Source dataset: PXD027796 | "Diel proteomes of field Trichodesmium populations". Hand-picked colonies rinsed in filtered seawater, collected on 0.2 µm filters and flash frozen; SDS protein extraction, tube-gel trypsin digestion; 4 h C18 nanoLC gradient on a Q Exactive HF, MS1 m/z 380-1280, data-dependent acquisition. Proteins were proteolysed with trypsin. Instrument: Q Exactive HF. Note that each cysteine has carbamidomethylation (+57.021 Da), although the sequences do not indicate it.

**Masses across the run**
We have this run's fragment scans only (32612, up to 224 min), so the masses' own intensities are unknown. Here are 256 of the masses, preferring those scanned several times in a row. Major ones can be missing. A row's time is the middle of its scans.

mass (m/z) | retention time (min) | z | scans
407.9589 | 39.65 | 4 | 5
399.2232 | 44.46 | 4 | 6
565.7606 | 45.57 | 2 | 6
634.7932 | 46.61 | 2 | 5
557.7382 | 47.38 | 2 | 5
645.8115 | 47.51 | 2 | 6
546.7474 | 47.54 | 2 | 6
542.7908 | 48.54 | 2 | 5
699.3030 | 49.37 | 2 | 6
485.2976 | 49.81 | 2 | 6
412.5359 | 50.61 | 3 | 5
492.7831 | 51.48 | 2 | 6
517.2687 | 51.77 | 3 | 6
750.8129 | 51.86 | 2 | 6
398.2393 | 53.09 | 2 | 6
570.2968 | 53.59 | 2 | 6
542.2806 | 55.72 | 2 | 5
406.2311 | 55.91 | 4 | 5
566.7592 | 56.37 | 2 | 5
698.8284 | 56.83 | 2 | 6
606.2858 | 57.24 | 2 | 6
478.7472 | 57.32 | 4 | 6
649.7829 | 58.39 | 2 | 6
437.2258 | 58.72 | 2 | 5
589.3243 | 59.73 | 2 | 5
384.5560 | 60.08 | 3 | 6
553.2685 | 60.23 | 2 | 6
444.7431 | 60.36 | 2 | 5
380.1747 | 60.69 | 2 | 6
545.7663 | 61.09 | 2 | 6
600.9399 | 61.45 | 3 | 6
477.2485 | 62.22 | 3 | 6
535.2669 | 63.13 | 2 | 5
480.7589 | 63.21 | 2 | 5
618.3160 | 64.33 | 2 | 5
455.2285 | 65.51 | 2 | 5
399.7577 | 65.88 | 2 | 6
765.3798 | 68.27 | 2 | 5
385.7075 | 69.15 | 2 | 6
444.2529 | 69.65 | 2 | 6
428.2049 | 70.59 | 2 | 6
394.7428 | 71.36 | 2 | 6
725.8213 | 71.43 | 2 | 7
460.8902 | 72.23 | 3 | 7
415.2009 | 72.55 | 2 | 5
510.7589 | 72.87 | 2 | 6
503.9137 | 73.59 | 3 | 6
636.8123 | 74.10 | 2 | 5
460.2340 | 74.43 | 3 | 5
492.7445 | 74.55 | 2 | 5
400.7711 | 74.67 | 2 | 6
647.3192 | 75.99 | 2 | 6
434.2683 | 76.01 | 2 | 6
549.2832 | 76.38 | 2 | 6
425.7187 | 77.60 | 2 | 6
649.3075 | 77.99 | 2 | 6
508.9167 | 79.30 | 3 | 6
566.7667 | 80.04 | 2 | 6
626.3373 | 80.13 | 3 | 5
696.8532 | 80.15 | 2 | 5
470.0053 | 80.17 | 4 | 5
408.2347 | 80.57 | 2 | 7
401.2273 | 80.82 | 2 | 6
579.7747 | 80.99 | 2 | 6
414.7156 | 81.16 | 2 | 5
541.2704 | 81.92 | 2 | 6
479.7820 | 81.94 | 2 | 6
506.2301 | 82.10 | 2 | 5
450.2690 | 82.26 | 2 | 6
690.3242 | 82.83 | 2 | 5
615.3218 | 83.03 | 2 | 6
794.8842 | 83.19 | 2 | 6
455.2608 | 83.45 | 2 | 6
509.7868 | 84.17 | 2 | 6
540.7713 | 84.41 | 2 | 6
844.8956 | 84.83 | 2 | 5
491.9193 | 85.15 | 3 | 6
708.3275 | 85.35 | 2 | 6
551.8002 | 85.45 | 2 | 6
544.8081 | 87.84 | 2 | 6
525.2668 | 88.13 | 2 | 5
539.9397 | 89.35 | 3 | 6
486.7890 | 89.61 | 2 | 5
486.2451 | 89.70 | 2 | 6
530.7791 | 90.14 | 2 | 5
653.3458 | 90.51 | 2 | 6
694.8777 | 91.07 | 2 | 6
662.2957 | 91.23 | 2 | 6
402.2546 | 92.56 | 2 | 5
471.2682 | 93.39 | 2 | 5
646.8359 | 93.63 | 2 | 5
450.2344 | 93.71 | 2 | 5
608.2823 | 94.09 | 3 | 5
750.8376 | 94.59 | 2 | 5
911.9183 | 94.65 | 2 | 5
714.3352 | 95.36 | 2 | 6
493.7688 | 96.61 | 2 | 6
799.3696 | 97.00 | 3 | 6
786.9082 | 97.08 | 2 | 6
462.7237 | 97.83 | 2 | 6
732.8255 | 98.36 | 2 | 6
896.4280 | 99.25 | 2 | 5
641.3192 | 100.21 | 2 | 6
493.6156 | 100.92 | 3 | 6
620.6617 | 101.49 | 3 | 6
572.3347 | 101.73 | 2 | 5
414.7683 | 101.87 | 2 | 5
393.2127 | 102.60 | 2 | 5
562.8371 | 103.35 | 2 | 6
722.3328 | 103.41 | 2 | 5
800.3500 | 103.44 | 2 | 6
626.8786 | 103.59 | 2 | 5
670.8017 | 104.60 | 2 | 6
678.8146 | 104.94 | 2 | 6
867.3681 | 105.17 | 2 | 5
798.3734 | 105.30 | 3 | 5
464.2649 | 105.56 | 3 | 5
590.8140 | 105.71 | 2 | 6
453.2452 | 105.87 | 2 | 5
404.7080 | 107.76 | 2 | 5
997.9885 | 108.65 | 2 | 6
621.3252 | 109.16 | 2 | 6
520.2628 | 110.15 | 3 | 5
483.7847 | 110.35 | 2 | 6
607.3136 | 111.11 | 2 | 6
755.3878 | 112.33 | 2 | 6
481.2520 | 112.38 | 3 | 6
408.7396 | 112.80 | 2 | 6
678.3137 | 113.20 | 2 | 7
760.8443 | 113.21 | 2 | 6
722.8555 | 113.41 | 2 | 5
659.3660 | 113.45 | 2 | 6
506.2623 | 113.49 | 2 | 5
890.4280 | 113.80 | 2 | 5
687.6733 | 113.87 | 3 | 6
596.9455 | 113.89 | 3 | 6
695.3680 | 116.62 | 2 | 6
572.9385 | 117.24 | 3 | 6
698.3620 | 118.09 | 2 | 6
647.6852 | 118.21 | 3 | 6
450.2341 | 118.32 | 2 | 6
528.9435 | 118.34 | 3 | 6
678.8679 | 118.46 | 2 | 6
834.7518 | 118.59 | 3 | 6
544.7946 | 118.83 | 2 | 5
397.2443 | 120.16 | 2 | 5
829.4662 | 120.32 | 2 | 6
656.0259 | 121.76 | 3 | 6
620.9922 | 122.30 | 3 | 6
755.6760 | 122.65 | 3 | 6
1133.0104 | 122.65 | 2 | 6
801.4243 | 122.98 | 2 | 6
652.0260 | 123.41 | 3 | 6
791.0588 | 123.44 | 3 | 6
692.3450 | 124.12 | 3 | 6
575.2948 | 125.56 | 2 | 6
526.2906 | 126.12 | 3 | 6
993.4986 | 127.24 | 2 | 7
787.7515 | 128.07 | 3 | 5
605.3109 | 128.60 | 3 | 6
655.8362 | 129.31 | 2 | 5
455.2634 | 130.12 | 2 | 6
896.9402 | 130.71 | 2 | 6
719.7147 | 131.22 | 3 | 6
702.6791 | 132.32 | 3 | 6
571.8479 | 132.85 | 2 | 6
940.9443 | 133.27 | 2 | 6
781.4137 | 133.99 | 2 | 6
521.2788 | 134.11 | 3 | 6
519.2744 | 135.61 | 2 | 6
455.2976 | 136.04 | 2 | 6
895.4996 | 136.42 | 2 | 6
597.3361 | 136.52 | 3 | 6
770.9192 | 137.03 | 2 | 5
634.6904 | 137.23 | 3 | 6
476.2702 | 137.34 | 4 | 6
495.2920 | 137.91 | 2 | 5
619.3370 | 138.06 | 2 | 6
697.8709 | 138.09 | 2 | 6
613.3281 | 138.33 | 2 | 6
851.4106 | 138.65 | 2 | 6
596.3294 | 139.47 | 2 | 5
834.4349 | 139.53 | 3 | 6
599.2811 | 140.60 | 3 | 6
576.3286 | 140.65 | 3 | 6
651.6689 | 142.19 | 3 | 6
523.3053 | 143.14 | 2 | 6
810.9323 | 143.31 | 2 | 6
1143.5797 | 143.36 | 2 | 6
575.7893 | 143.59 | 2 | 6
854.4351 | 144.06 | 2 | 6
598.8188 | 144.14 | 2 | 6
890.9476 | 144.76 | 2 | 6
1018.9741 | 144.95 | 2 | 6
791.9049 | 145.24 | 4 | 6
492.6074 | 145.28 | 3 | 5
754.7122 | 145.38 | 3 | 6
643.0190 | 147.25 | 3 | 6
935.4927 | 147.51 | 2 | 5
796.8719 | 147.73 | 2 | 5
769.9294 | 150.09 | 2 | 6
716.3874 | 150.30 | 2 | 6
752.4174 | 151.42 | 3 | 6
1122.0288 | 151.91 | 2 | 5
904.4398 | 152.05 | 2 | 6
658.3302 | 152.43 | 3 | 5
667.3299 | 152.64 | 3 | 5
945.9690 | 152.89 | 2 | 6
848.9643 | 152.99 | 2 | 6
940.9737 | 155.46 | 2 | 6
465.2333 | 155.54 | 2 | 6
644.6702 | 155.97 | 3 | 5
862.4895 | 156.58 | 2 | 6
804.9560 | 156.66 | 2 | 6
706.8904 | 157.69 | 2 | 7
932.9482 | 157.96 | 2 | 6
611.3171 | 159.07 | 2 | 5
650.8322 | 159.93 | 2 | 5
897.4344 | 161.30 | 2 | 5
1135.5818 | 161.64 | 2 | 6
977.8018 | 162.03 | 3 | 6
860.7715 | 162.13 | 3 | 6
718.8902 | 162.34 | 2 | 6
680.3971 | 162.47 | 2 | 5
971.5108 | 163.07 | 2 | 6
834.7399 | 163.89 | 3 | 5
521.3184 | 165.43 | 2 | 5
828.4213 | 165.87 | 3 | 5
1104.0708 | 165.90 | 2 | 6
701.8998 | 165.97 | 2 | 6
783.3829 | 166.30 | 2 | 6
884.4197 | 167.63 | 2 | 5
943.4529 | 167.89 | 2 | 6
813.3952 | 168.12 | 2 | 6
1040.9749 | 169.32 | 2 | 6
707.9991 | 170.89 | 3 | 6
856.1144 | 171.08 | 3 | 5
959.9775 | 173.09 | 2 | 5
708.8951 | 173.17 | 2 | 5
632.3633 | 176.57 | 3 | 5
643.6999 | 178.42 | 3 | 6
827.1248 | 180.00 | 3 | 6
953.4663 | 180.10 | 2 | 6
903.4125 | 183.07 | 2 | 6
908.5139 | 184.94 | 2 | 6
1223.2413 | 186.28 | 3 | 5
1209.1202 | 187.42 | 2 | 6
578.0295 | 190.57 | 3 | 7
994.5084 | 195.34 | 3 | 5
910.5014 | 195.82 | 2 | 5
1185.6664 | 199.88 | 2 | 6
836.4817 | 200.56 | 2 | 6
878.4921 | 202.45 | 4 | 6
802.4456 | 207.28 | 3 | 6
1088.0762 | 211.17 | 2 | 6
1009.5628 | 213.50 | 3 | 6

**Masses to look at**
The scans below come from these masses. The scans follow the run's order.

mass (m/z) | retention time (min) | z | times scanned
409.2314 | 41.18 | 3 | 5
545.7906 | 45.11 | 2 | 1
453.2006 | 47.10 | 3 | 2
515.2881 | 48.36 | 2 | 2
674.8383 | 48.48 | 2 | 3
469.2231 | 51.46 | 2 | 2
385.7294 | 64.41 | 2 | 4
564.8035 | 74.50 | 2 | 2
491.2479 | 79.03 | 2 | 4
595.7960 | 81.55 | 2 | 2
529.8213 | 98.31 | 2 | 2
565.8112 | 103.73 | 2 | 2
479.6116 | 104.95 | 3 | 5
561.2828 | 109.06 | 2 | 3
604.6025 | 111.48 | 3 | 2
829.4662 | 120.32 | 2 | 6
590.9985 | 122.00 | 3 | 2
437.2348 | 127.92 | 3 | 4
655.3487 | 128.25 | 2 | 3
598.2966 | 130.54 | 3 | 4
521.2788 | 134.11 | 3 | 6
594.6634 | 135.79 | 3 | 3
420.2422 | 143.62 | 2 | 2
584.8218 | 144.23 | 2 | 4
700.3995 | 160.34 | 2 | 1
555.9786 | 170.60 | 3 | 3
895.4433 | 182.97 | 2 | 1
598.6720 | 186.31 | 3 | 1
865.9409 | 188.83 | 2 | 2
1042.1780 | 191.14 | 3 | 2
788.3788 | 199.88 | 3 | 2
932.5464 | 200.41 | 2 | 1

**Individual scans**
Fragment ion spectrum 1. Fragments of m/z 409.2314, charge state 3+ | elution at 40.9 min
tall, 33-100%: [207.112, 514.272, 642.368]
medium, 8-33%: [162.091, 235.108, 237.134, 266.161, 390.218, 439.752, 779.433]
Fragment annotation: y4 514.272, y5 642.368, y6 779.433, y6++ 390.218, y7++ 439.752, b2 235.108, a2 207.112, int VH 237.134, int HK 266.161
Plausible peptides:
1. SFIVHKPNQR, probability 99%

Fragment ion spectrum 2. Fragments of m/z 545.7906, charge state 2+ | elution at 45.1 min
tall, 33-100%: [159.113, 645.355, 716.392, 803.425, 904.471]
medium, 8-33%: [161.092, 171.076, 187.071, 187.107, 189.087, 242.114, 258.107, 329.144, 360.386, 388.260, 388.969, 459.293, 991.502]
Fragment annotation: y4 459.293, y6 645.355, y7 716.392, y8 803.425, y9 904.471, y10 991.502, b2 187.107, a2 159.113, int ST-CO 161.092, int ST-H2O 171.076, int GE 187.071, int ST 189.087, int AGE 258.107, int EAQ 329.144
Plausible peptides:
1. VSTSAGEAQLK, probability 99%

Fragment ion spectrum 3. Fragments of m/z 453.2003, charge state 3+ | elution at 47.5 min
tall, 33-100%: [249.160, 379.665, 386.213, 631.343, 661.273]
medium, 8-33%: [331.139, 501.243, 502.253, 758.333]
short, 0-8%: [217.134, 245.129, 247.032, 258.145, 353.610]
Fragment annotation: y4 386.213, y5 501.243, y6 661.273, y6++ 331.139, y7 758.333, y7++ 379.665, int FP-CO 217.134, int FP 245.129
Plausible peptides:
1. FGFTFPCDGPGR, probability 85%

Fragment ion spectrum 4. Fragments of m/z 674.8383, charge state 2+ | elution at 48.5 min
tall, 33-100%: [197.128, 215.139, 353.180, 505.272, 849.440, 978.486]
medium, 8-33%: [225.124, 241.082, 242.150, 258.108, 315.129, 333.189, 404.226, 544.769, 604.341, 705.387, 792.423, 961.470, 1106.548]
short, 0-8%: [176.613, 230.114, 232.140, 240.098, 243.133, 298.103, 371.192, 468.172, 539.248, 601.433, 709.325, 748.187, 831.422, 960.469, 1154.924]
Fragment annotation: y2 232.140, y3 333.189, y4 404.226, y5 505.272, y6 604.341, y7 705.387, y8 792.423, y9 849.440, y10 978.486, y11 1106.548, b2 243.133, b3 371.192, y9-H2O 831.422, y10-H2O 960.469, y10-NH3 961.470, y11-H2O++ 544.769, b2-H2O 225.124, b3-H2O 353.180, b5-H2O 539.248, a2 215.139, int ATG 230.114, int QE-H2O 240.098, int IQ 242.150, int QE 258.108, int QEG 315.129
Plausible peptides:
1. EIQEGSTVTATGR, probability 99%

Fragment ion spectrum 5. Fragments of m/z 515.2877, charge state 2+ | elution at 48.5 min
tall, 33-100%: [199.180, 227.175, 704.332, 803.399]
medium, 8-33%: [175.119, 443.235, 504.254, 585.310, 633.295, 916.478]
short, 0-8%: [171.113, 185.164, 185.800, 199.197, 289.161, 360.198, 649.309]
Fragment annotation: y1 175.119, y2 289.161, y4 504.254, y5 633.295, y6 704.332, y7 803.399, y8 916.478, b2 227.175, a2 199.180, int VA 171.113
Plausible peptides:
1. ILVAESQNR, probability 99%

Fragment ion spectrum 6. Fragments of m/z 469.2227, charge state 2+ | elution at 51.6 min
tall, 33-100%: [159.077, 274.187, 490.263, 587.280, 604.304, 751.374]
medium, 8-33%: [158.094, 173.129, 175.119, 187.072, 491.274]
Fragment annotation: y1 175.119, y2 274.187, y4 490.263, y5 604.304, y6 751.374, b2 187.072, y1-NH3 158.094, y5-NH3 587.280, a2 159.077
Plausible peptides:
1. GEFNSEVR, probability 95%
2. GEFQVSDR, probability 5%

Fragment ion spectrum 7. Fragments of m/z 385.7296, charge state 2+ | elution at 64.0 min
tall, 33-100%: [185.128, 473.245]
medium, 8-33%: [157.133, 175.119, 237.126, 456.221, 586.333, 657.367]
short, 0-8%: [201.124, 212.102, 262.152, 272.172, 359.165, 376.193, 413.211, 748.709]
Fragment annotation: y1 175.119, y2 262.152, y3 376.193, y4 473.245, y4++ 237.126, y5 586.333, y6 657.367, b2 185.128, y3-NH3 359.165, y4-NH3 456.221, a2 157.133, int PN 212.102
Plausible peptides:
1. LALPNSR, probability 99%

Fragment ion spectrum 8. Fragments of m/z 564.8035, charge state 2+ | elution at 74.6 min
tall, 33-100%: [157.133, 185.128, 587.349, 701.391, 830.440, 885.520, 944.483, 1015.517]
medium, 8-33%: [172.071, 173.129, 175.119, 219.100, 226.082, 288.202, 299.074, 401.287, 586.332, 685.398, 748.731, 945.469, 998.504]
Fragment annotation: y1 175.119, y2 288.202, y6 701.391, y7 830.440, y8 944.483, y9 1015.517, b2 185.128, y9-NH3 998.504, a2 157.133, int NG 172.071
Plausible peptides:
1. IANEIENGLR, probability 95%

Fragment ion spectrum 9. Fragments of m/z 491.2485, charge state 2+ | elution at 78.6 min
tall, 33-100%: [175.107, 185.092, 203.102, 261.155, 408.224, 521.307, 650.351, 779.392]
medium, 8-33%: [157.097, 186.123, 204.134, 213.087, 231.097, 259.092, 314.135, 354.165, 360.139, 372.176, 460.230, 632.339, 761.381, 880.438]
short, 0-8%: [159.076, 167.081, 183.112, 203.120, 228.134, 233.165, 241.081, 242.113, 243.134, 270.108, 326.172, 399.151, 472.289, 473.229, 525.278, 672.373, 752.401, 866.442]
Fragment annotation: y2 204.134, y3 261.155, y4 408.224, y5 521.307, y6 650.351, y7 779.392, y8 880.438, b2 203.102, y2-H2O 186.123, y6-H2O 632.339, y7-H2O 761.381, b2-H2O 185.092, b3-H2O 314.135, a2 175.107, int TQ[Deamidated]-H2O 213.087, int TQ[Deamidated] 231.097, int Q[Deamidated]E-H2O 241.081, int EI 243.134, int Q[Deamidated]E 259.092, int Q[Deamidated]EI-H2O 354.165, int TQ[Deamidated]E 360.139, int Q[Deamidated]EI 372.176
Plausible peptides:
1. TTQ[Deamidated]EIFGGK, probability 99%

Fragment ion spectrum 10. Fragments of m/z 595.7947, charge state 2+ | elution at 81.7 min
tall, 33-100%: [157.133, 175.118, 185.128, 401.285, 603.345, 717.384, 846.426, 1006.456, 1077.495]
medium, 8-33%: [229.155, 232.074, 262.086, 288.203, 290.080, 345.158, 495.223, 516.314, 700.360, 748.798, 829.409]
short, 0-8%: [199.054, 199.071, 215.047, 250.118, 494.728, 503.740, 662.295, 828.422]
Fragment annotation: y1 175.118, y5 603.345, y6 717.384, y7 846.426, y8 1006.456, y8++ 503.740, y9 1077.495, b2 185.128, b3 345.158, y6-NH3 700.360, y7-H2O 828.422, y7-NH3 829.409, y8-H2O++ 494.728, y8-NH3++ 495.223, a2 157.133, int AC 232.074, int CE-CO 262.086, int CE 290.080
Plausible peptides:
1. LACENTDLVR, probability 99%

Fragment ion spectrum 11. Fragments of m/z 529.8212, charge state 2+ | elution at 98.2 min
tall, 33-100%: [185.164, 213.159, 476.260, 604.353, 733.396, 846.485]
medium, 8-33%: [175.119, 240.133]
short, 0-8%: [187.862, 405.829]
Fragment annotation: y1 175.119, y4 476.260, y5 604.353, y6 733.396, y7 846.485, b2 213.159, a2 185.164
Plausible peptides:
1. LVIEKPFGR, probability 80%
2. VIIEKPFGR, probability 15%

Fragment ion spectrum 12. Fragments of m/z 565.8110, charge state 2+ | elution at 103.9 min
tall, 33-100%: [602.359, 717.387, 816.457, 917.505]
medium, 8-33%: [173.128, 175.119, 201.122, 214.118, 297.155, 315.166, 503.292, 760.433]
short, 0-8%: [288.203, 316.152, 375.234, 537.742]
Fragment annotation: y1 175.119, y2 288.203, y3 375.234, y4 503.292, y5 602.359, y6 717.387, y7 816.457, y8 917.505, b3 214.118, b4 315.166, b4-H2O 297.155, int VT-CO 173.128, int VT 201.122, int TVD 316.152
Plausible peptides:
1. GGVTVDVQSLR, probability 99%

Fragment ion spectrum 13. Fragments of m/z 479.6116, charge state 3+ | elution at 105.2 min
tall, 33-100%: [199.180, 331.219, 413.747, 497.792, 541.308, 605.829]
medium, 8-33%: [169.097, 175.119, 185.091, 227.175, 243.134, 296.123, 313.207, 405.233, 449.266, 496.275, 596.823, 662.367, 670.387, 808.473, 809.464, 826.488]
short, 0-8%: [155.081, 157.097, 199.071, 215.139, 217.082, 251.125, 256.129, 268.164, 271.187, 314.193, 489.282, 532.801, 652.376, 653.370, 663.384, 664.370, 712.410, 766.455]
Fragment annotation: y1 175.119, y2 331.219, y7 826.488, y7++ 413.747, y8++ 449.266, y9++ 497.792, y10++ 541.308, y11++ 605.829, y12++ 662.367, b2 227.175, y2-H2O 313.207, y2-NH3 314.193, y6-NH3 712.410, y7-H2O 808.473, y7-NH3 809.464, y7-NH3++ 405.233, y9-NH3++ 489.282, y11-H2O++ 596.823, y12-H2O++ 653.370, a2 199.180, int PG 155.081, int SP-CO 157.097, int PA 169.097, int SP 185.091, int ES-H2O 199.071, int LE-CO 215.139, int ES 217.082, int LE 243.134, int SPA 256.129, int PGI 268.164, int PGIID 496.275, int PGIIDR 652.376
Plausible peptides:
1. LLESPAPGIIDRR, probability 99%

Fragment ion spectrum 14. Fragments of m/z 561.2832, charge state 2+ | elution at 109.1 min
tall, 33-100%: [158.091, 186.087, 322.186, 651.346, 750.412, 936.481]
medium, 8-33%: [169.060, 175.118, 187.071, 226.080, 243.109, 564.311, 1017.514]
Fragment annotation: y1 175.118, y2 322.186, y4 564.311, y5 651.346, y6 750.412, y8 936.481, b2 186.087, b3 243.109, b2-NH3 169.060, b3-NH3 226.080, a2 158.091, int GE 187.071
Plausible peptides:
1. NAGEVSLEFR, probability 99%

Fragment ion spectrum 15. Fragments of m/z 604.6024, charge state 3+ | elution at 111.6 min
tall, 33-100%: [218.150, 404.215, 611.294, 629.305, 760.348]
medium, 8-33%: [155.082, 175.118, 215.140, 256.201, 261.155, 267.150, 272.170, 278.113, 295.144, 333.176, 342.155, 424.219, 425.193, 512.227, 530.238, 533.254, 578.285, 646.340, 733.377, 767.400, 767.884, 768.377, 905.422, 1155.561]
Fragment annotation: y2 218.150, y3 333.176, y4 404.215, y5 533.254, y6 646.340, y7 733.377, y9 905.422, b3 342.155, b5 530.238, b6 629.305, b7 760.348, b4-H2O 425.193, b5-H2O 512.227, b6-H2O 611.294
Plausible peptides:
1. HGFTSVMM[Oxidation]DGSLEADAK, probability 98%

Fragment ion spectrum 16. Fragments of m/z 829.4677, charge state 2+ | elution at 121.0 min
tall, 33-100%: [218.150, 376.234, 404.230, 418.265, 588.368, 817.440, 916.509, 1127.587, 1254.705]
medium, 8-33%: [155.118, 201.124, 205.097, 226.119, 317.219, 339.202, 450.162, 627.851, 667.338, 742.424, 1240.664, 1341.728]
Fragment annotation: y2 218.150, y3 317.219, y4 418.265, y6 588.368, y8 817.440, y9 916.509, y12 1254.705, y12++ 627.851, b4 404.230, b7 742.424, b11 1127.587, b12 1240.664, b13 1341.728, y2-NH3 201.124, a4 376.234, int FG 205.097, int PQ 226.119, int PQI 339.202, int PQIVND 667.338
Plausible peptides:
1. KFGAPQIVNDGITVAK, probability 99%

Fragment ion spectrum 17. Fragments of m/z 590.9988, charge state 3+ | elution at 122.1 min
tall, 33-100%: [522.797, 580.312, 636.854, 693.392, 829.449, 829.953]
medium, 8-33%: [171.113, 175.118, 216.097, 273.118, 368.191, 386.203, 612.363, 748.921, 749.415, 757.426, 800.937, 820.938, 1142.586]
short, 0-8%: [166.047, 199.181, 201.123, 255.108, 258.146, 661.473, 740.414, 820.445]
Fragment annotation: y1 175.118, y9++ 522.797, y10++ 580.312, y11++ 636.854, y12++ 693.392, y13++ 757.426, y14++ 800.937, y15++ 829.449, b2 171.113, b3 258.146, b4 386.203, b6 612.363, b11 1142.586, y6-NH3 740.414, y13-NH3++ 748.921, y15-H2O++ 820.445, y15-NH3++ 820.938, b4-H2O 368.191, int SL 201.123, int SQ 216.097, int GSQ-H2O 255.108, int GSQ 273.118, y15++ isotope 829.953
Plausible peptides:
1. IGSQIIDSSLQGQLRR, probability 99%

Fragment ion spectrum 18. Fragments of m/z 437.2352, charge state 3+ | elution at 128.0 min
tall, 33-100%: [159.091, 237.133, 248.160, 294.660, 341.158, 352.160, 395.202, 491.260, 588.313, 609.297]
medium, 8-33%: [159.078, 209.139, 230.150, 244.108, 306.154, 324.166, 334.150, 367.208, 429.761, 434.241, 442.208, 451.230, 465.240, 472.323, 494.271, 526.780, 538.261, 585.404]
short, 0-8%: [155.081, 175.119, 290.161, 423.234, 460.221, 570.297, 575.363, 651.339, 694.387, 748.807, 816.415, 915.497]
Fragment annotation: y2 248.160, y3 434.241, y4 491.260, y5 588.313, y5++ 294.660, y7 816.415, y8 915.497, y9++ 526.780, b2 159.078, b4 395.202, b5 494.271, b6 609.297, y5-H2O 570.297, a3 230.150, a4 367.208, int PG 155.081, int VH-CO 209.139, int VH 237.133, int GW 244.108, int SVH-H2O 306.154, int SVH 324.166, int PGW 341.158, int HVD 352.160, int SVHV 423.234, int PGWT 442.208, int VHVD 451.230, imm. W 159.091
Plausible peptides:
1. ASVHVDLPGWTK, probability 99%

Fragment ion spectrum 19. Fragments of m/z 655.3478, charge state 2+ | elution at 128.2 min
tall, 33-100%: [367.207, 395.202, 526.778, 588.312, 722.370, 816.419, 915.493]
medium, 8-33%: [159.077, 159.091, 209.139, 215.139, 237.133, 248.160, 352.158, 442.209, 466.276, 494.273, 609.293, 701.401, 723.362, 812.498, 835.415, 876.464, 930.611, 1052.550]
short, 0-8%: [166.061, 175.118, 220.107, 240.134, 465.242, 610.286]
The same neutral mass as scan 18, at another charge and at about the same time. Recurring here: that scan's b4, b5, b6, y2, y5, y7, y8 and y9++.
Fragment annotation: y2 248.160, y5 588.312, y6 701.401, y7 816.419, y8 915.493, y9 1052.550, y9++ 526.778, b2 159.077, b4 395.202, b5 494.273, b6 609.293, b7 722.370, b9 876.464, b3-H2O 240.134, a4 367.207, a5 466.276, int VH-CO 209.139, int VH 237.133, int HVD 352.158, int PGWT 442.209, int HVDL 465.242, imm. W 159.091
Plausible peptides:
1. ASVHVDLPGWTK, probability 99%

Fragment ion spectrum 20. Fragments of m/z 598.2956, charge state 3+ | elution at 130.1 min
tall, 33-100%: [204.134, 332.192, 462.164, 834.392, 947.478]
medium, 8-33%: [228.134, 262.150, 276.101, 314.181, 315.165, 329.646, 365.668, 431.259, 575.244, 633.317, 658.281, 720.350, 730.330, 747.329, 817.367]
Fragment annotation: y2 204.134, y3 332.192, y4 431.259, y6 633.317, y7 720.350, y8 834.392, y9 947.478, b2 276.101, b4 462.164, b5 575.244, b7 747.329, y3-H2O 314.181, y3-NH3 315.165, y8-NH3 817.367, b6-H2O 658.281, int IN 228.134
Plausible peptides:
1. M[Oxidation]QDAITAVINSSDVQGK, probability 99%

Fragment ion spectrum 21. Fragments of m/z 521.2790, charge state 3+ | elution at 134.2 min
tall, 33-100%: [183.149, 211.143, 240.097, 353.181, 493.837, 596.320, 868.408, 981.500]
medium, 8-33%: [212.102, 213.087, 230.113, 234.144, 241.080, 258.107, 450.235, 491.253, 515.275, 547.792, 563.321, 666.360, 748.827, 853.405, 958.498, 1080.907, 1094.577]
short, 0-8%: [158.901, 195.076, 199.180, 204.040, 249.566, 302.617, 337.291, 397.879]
Fragment annotation: y2 234.144, y5 666.360, y7 868.408, y8 981.500, y8++ 491.253, y9 1094.577, y9++ 547.792, y10++ 596.320, y10+++ 397.879, b2 258.107, b2-H2O 240.097, b2-NH3 241.080, b3-H2O 353.181, b4-H2O 450.235, b5-H2O 563.321, a2 230.113, prec-H2O+++ 515.275, int LP-CO 183.149, int LP 211.143
Plausible peptides:
1. QELPILSDRFESK, probability 99%

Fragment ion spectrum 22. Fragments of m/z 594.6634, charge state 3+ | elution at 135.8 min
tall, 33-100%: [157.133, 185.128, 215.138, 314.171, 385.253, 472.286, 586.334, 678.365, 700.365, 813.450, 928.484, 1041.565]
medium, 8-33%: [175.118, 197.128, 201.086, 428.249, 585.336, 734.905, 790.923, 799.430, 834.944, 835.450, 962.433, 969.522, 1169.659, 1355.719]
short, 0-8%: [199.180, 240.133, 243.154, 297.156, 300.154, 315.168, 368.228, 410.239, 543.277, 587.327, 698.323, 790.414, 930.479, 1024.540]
Fragment annotation: none
Plausible peptides: unidentified

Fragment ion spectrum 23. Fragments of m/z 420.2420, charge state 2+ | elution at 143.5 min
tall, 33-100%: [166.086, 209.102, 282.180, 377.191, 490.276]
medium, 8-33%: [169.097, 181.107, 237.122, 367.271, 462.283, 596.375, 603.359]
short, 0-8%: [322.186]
Fragment annotation: y1 166.086, y2 237.122, b2 209.102, b4 377.191, b5 490.276, b6 603.359, a2 181.107, a5 462.283, int AP 169.097, int PAI 282.180
Plausible peptides:
1. HAPAILAF, probability 80%
2. HAPALLAF, probability 20%

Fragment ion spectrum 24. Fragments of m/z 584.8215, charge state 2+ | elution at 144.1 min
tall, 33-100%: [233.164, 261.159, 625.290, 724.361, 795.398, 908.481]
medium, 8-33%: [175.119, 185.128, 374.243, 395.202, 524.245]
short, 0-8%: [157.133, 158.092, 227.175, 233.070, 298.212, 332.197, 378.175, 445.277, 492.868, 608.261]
Fragment annotation: y1 175.119, y3 395.202, y4 524.245, y5 625.290, y6 724.361, y7 795.398, y8 908.481, b2 261.159, b3 374.243, b4 445.277, y1-NH3 158.092, y3-NH3 378.175, y5-NH3 608.261, a2 233.164, int LA-CO 157.133, int LA 185.128, int LL 227.175, int LLA 298.212
Plausible peptides:
1. FLLAVTT[Formyl]GYR, probability 85%

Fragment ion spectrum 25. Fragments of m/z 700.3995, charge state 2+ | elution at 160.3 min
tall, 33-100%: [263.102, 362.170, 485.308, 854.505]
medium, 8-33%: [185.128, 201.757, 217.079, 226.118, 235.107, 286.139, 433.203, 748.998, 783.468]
Fragment annotation: y4 485.308, y7 783.468, y8 854.505, b2 263.102, b3 362.170, b4 433.203, a2 235.107, int AI 185.128, int PQ 226.118, int DVA 286.139
Plausible peptides:
1. FDVAIAALNPQIK, probability 99%

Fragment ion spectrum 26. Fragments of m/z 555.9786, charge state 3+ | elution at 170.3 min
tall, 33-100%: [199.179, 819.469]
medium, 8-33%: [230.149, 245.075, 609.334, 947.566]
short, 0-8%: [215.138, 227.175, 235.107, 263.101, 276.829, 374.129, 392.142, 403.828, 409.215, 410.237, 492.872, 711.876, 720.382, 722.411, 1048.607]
Fragment annotation: y3 409.215, y5 609.334, y6 722.411, y7 819.469, y7++ 410.237, y8 947.566, y9 1048.607, y12++ 720.382, b2 227.175, y12-NH3++ 711.876, a2 199.179, int TK 230.149, int SF 235.107, int ED 245.075, int DF 263.101, int EDF 392.142
Plausible peptides:
1. IIEDFTKPLSLSFR, probability 98%

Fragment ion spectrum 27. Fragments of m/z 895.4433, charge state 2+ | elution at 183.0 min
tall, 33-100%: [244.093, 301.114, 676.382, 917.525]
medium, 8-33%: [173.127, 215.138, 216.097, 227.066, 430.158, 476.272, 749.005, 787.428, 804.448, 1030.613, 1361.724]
Fragment annotation: y4 476.272, y6 676.382, y7 804.448, y8 917.525, y9 1030.613, b2 244.093, b3 301.114, b4 430.158, y7-NH3 787.428, b2-NH3 227.066, a2 216.097
Plausible peptides:
1. DQGEDQSIIQSLESIK, probability 99%

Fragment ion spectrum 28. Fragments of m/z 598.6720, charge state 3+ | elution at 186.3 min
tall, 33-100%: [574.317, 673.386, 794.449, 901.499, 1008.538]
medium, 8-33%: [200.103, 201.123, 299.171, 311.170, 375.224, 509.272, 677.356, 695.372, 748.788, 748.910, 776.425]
Fragment annotation: y3 375.224, y5 574.317, y6 673.386, y8 901.499, y14++ 748.910, b5 509.272, b7 695.372, b8 794.449, b10 1008.538, b7-H2O 677.356, b8-H2O 776.425, int AQ 200.103, int VAQ 299.171, int PNV 311.170
Plausible peptides:
1. VPTPNVSVVDLVAQVEK, probability 98%

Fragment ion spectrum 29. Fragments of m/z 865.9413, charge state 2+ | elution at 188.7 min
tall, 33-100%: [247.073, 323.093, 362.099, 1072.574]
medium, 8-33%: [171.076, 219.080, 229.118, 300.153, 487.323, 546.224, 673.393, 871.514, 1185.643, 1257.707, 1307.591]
Fragment annotation: y4 487.323, y5 673.393, y7 871.514, y9 1072.574, y10 1185.643, b2 247.073, b3 362.099, b5 546.224, a2 219.080, int DL 229.118, int DLA 300.153
Plausible peptides:
1. DMDLALNSPTWNLIK, probability 99%

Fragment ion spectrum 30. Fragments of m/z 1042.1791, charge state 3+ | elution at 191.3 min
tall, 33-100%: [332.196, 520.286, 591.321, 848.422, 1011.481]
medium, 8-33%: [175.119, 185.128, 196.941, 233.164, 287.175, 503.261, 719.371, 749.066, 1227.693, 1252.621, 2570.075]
Fragment annotation: y1 175.119, y4 520.286, y5 591.321, y6 719.371, y7 848.422, y8 1011.481, y10 1252.621, b2 185.128, b3 332.196, y4-NH3 503.261
Plausible peptides:
1. IAFLFTGQGSQYTNMGRQLYEQAPTFR, probability 90%

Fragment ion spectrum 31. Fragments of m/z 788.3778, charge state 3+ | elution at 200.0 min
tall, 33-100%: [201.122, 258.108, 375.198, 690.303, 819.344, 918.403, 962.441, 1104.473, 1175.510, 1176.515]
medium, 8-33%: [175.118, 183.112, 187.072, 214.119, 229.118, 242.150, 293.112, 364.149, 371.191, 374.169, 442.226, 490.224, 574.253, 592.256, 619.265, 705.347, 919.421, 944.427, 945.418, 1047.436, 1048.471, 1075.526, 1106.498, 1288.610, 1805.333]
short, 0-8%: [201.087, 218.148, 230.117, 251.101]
Fragment annotation: y1 175.118, y3 375.198, y4 490.224, y5 619.265, y6 690.303, y7 819.344, y8 918.403, y10 1104.473, y11 1175.510, y12 1288.610, b2 229.118, b5 592.256, b6 705.347, b8 962.441, b9 1075.526, b3-H2O 374.169, b5-H2O 574.253, b8-H2O 944.427, b8-NH3 945.418, a2 201.122, int GE 187.072, int EA 201.087, int LQ 242.150, int QE 258.108, int YE 293.112, int YEA 364.149, int LQE 371.191, int EALQ 442.226, y11 isotope 1176.515
Plausible peptides:
1. EVYEALQELLAGEVEAEDAER, probability 99%

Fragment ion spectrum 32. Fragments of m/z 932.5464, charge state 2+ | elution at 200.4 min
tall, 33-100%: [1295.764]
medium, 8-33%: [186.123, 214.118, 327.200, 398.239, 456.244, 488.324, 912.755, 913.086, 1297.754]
Fragment annotation: y11 1295.764, b2 214.118, b3 327.200, b4 456.244, a2 186.123
Plausible peptides:
1. NVLELPQELQIVSIIR, probability 90%

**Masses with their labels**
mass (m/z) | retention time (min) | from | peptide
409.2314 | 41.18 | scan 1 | SFIVHKPNQR
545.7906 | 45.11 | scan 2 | VSTSAGEAQLK
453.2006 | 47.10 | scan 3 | FGFTFPCDGPGR
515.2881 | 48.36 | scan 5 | ILVAESQNR
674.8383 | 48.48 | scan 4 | EIQEGSTVTATGR
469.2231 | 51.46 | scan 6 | GEFNSEVR
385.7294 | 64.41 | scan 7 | LALPNSR
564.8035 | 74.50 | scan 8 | IANEIENGLR
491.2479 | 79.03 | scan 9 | TTQ[Deamidated]EIFGGK
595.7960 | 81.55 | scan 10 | LACENTDLVR
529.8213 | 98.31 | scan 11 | LVIEKPFGR (uncertain)
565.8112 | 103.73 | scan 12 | GGVTVDVQSLR
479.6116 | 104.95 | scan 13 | LLESPAPGIIDRR
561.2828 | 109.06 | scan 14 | NAGEVSLEFR
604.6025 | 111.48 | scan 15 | HGFTSVMM[Oxidation]DGSLEADAK
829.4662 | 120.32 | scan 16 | KFGAPQIVNDGITVAK
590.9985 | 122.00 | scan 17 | IGSQIIDSSLQGQLRR
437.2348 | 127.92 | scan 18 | ASVHVDLPGWTK
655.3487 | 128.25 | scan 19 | ASVHVDLPGWTK
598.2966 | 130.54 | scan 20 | M[Oxidation]QDAITAVINSSDVQGK
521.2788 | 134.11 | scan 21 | QELPILSDRFESK
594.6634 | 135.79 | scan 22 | unknown
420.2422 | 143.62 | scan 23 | HAPAILAF (I or L uncertain)
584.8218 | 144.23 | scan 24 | FLLAVTT[Formyl]GYR
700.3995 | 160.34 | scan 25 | FDVAIAALNPQIK
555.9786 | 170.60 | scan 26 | IIEDFTKPLSLSFR
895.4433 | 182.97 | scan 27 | DQGEDQSIIQSLESIK
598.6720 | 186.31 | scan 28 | VPTPNVSVVDLVAQVEK
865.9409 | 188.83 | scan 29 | DMDLALNSPTWNLIK
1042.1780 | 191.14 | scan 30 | IAFLFTGQGSQYTNMGRQLYEQAPTFR
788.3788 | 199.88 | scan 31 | EVYEALQELLAGEVEAEDAER
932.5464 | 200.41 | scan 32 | NVLELPQELQIVSIIR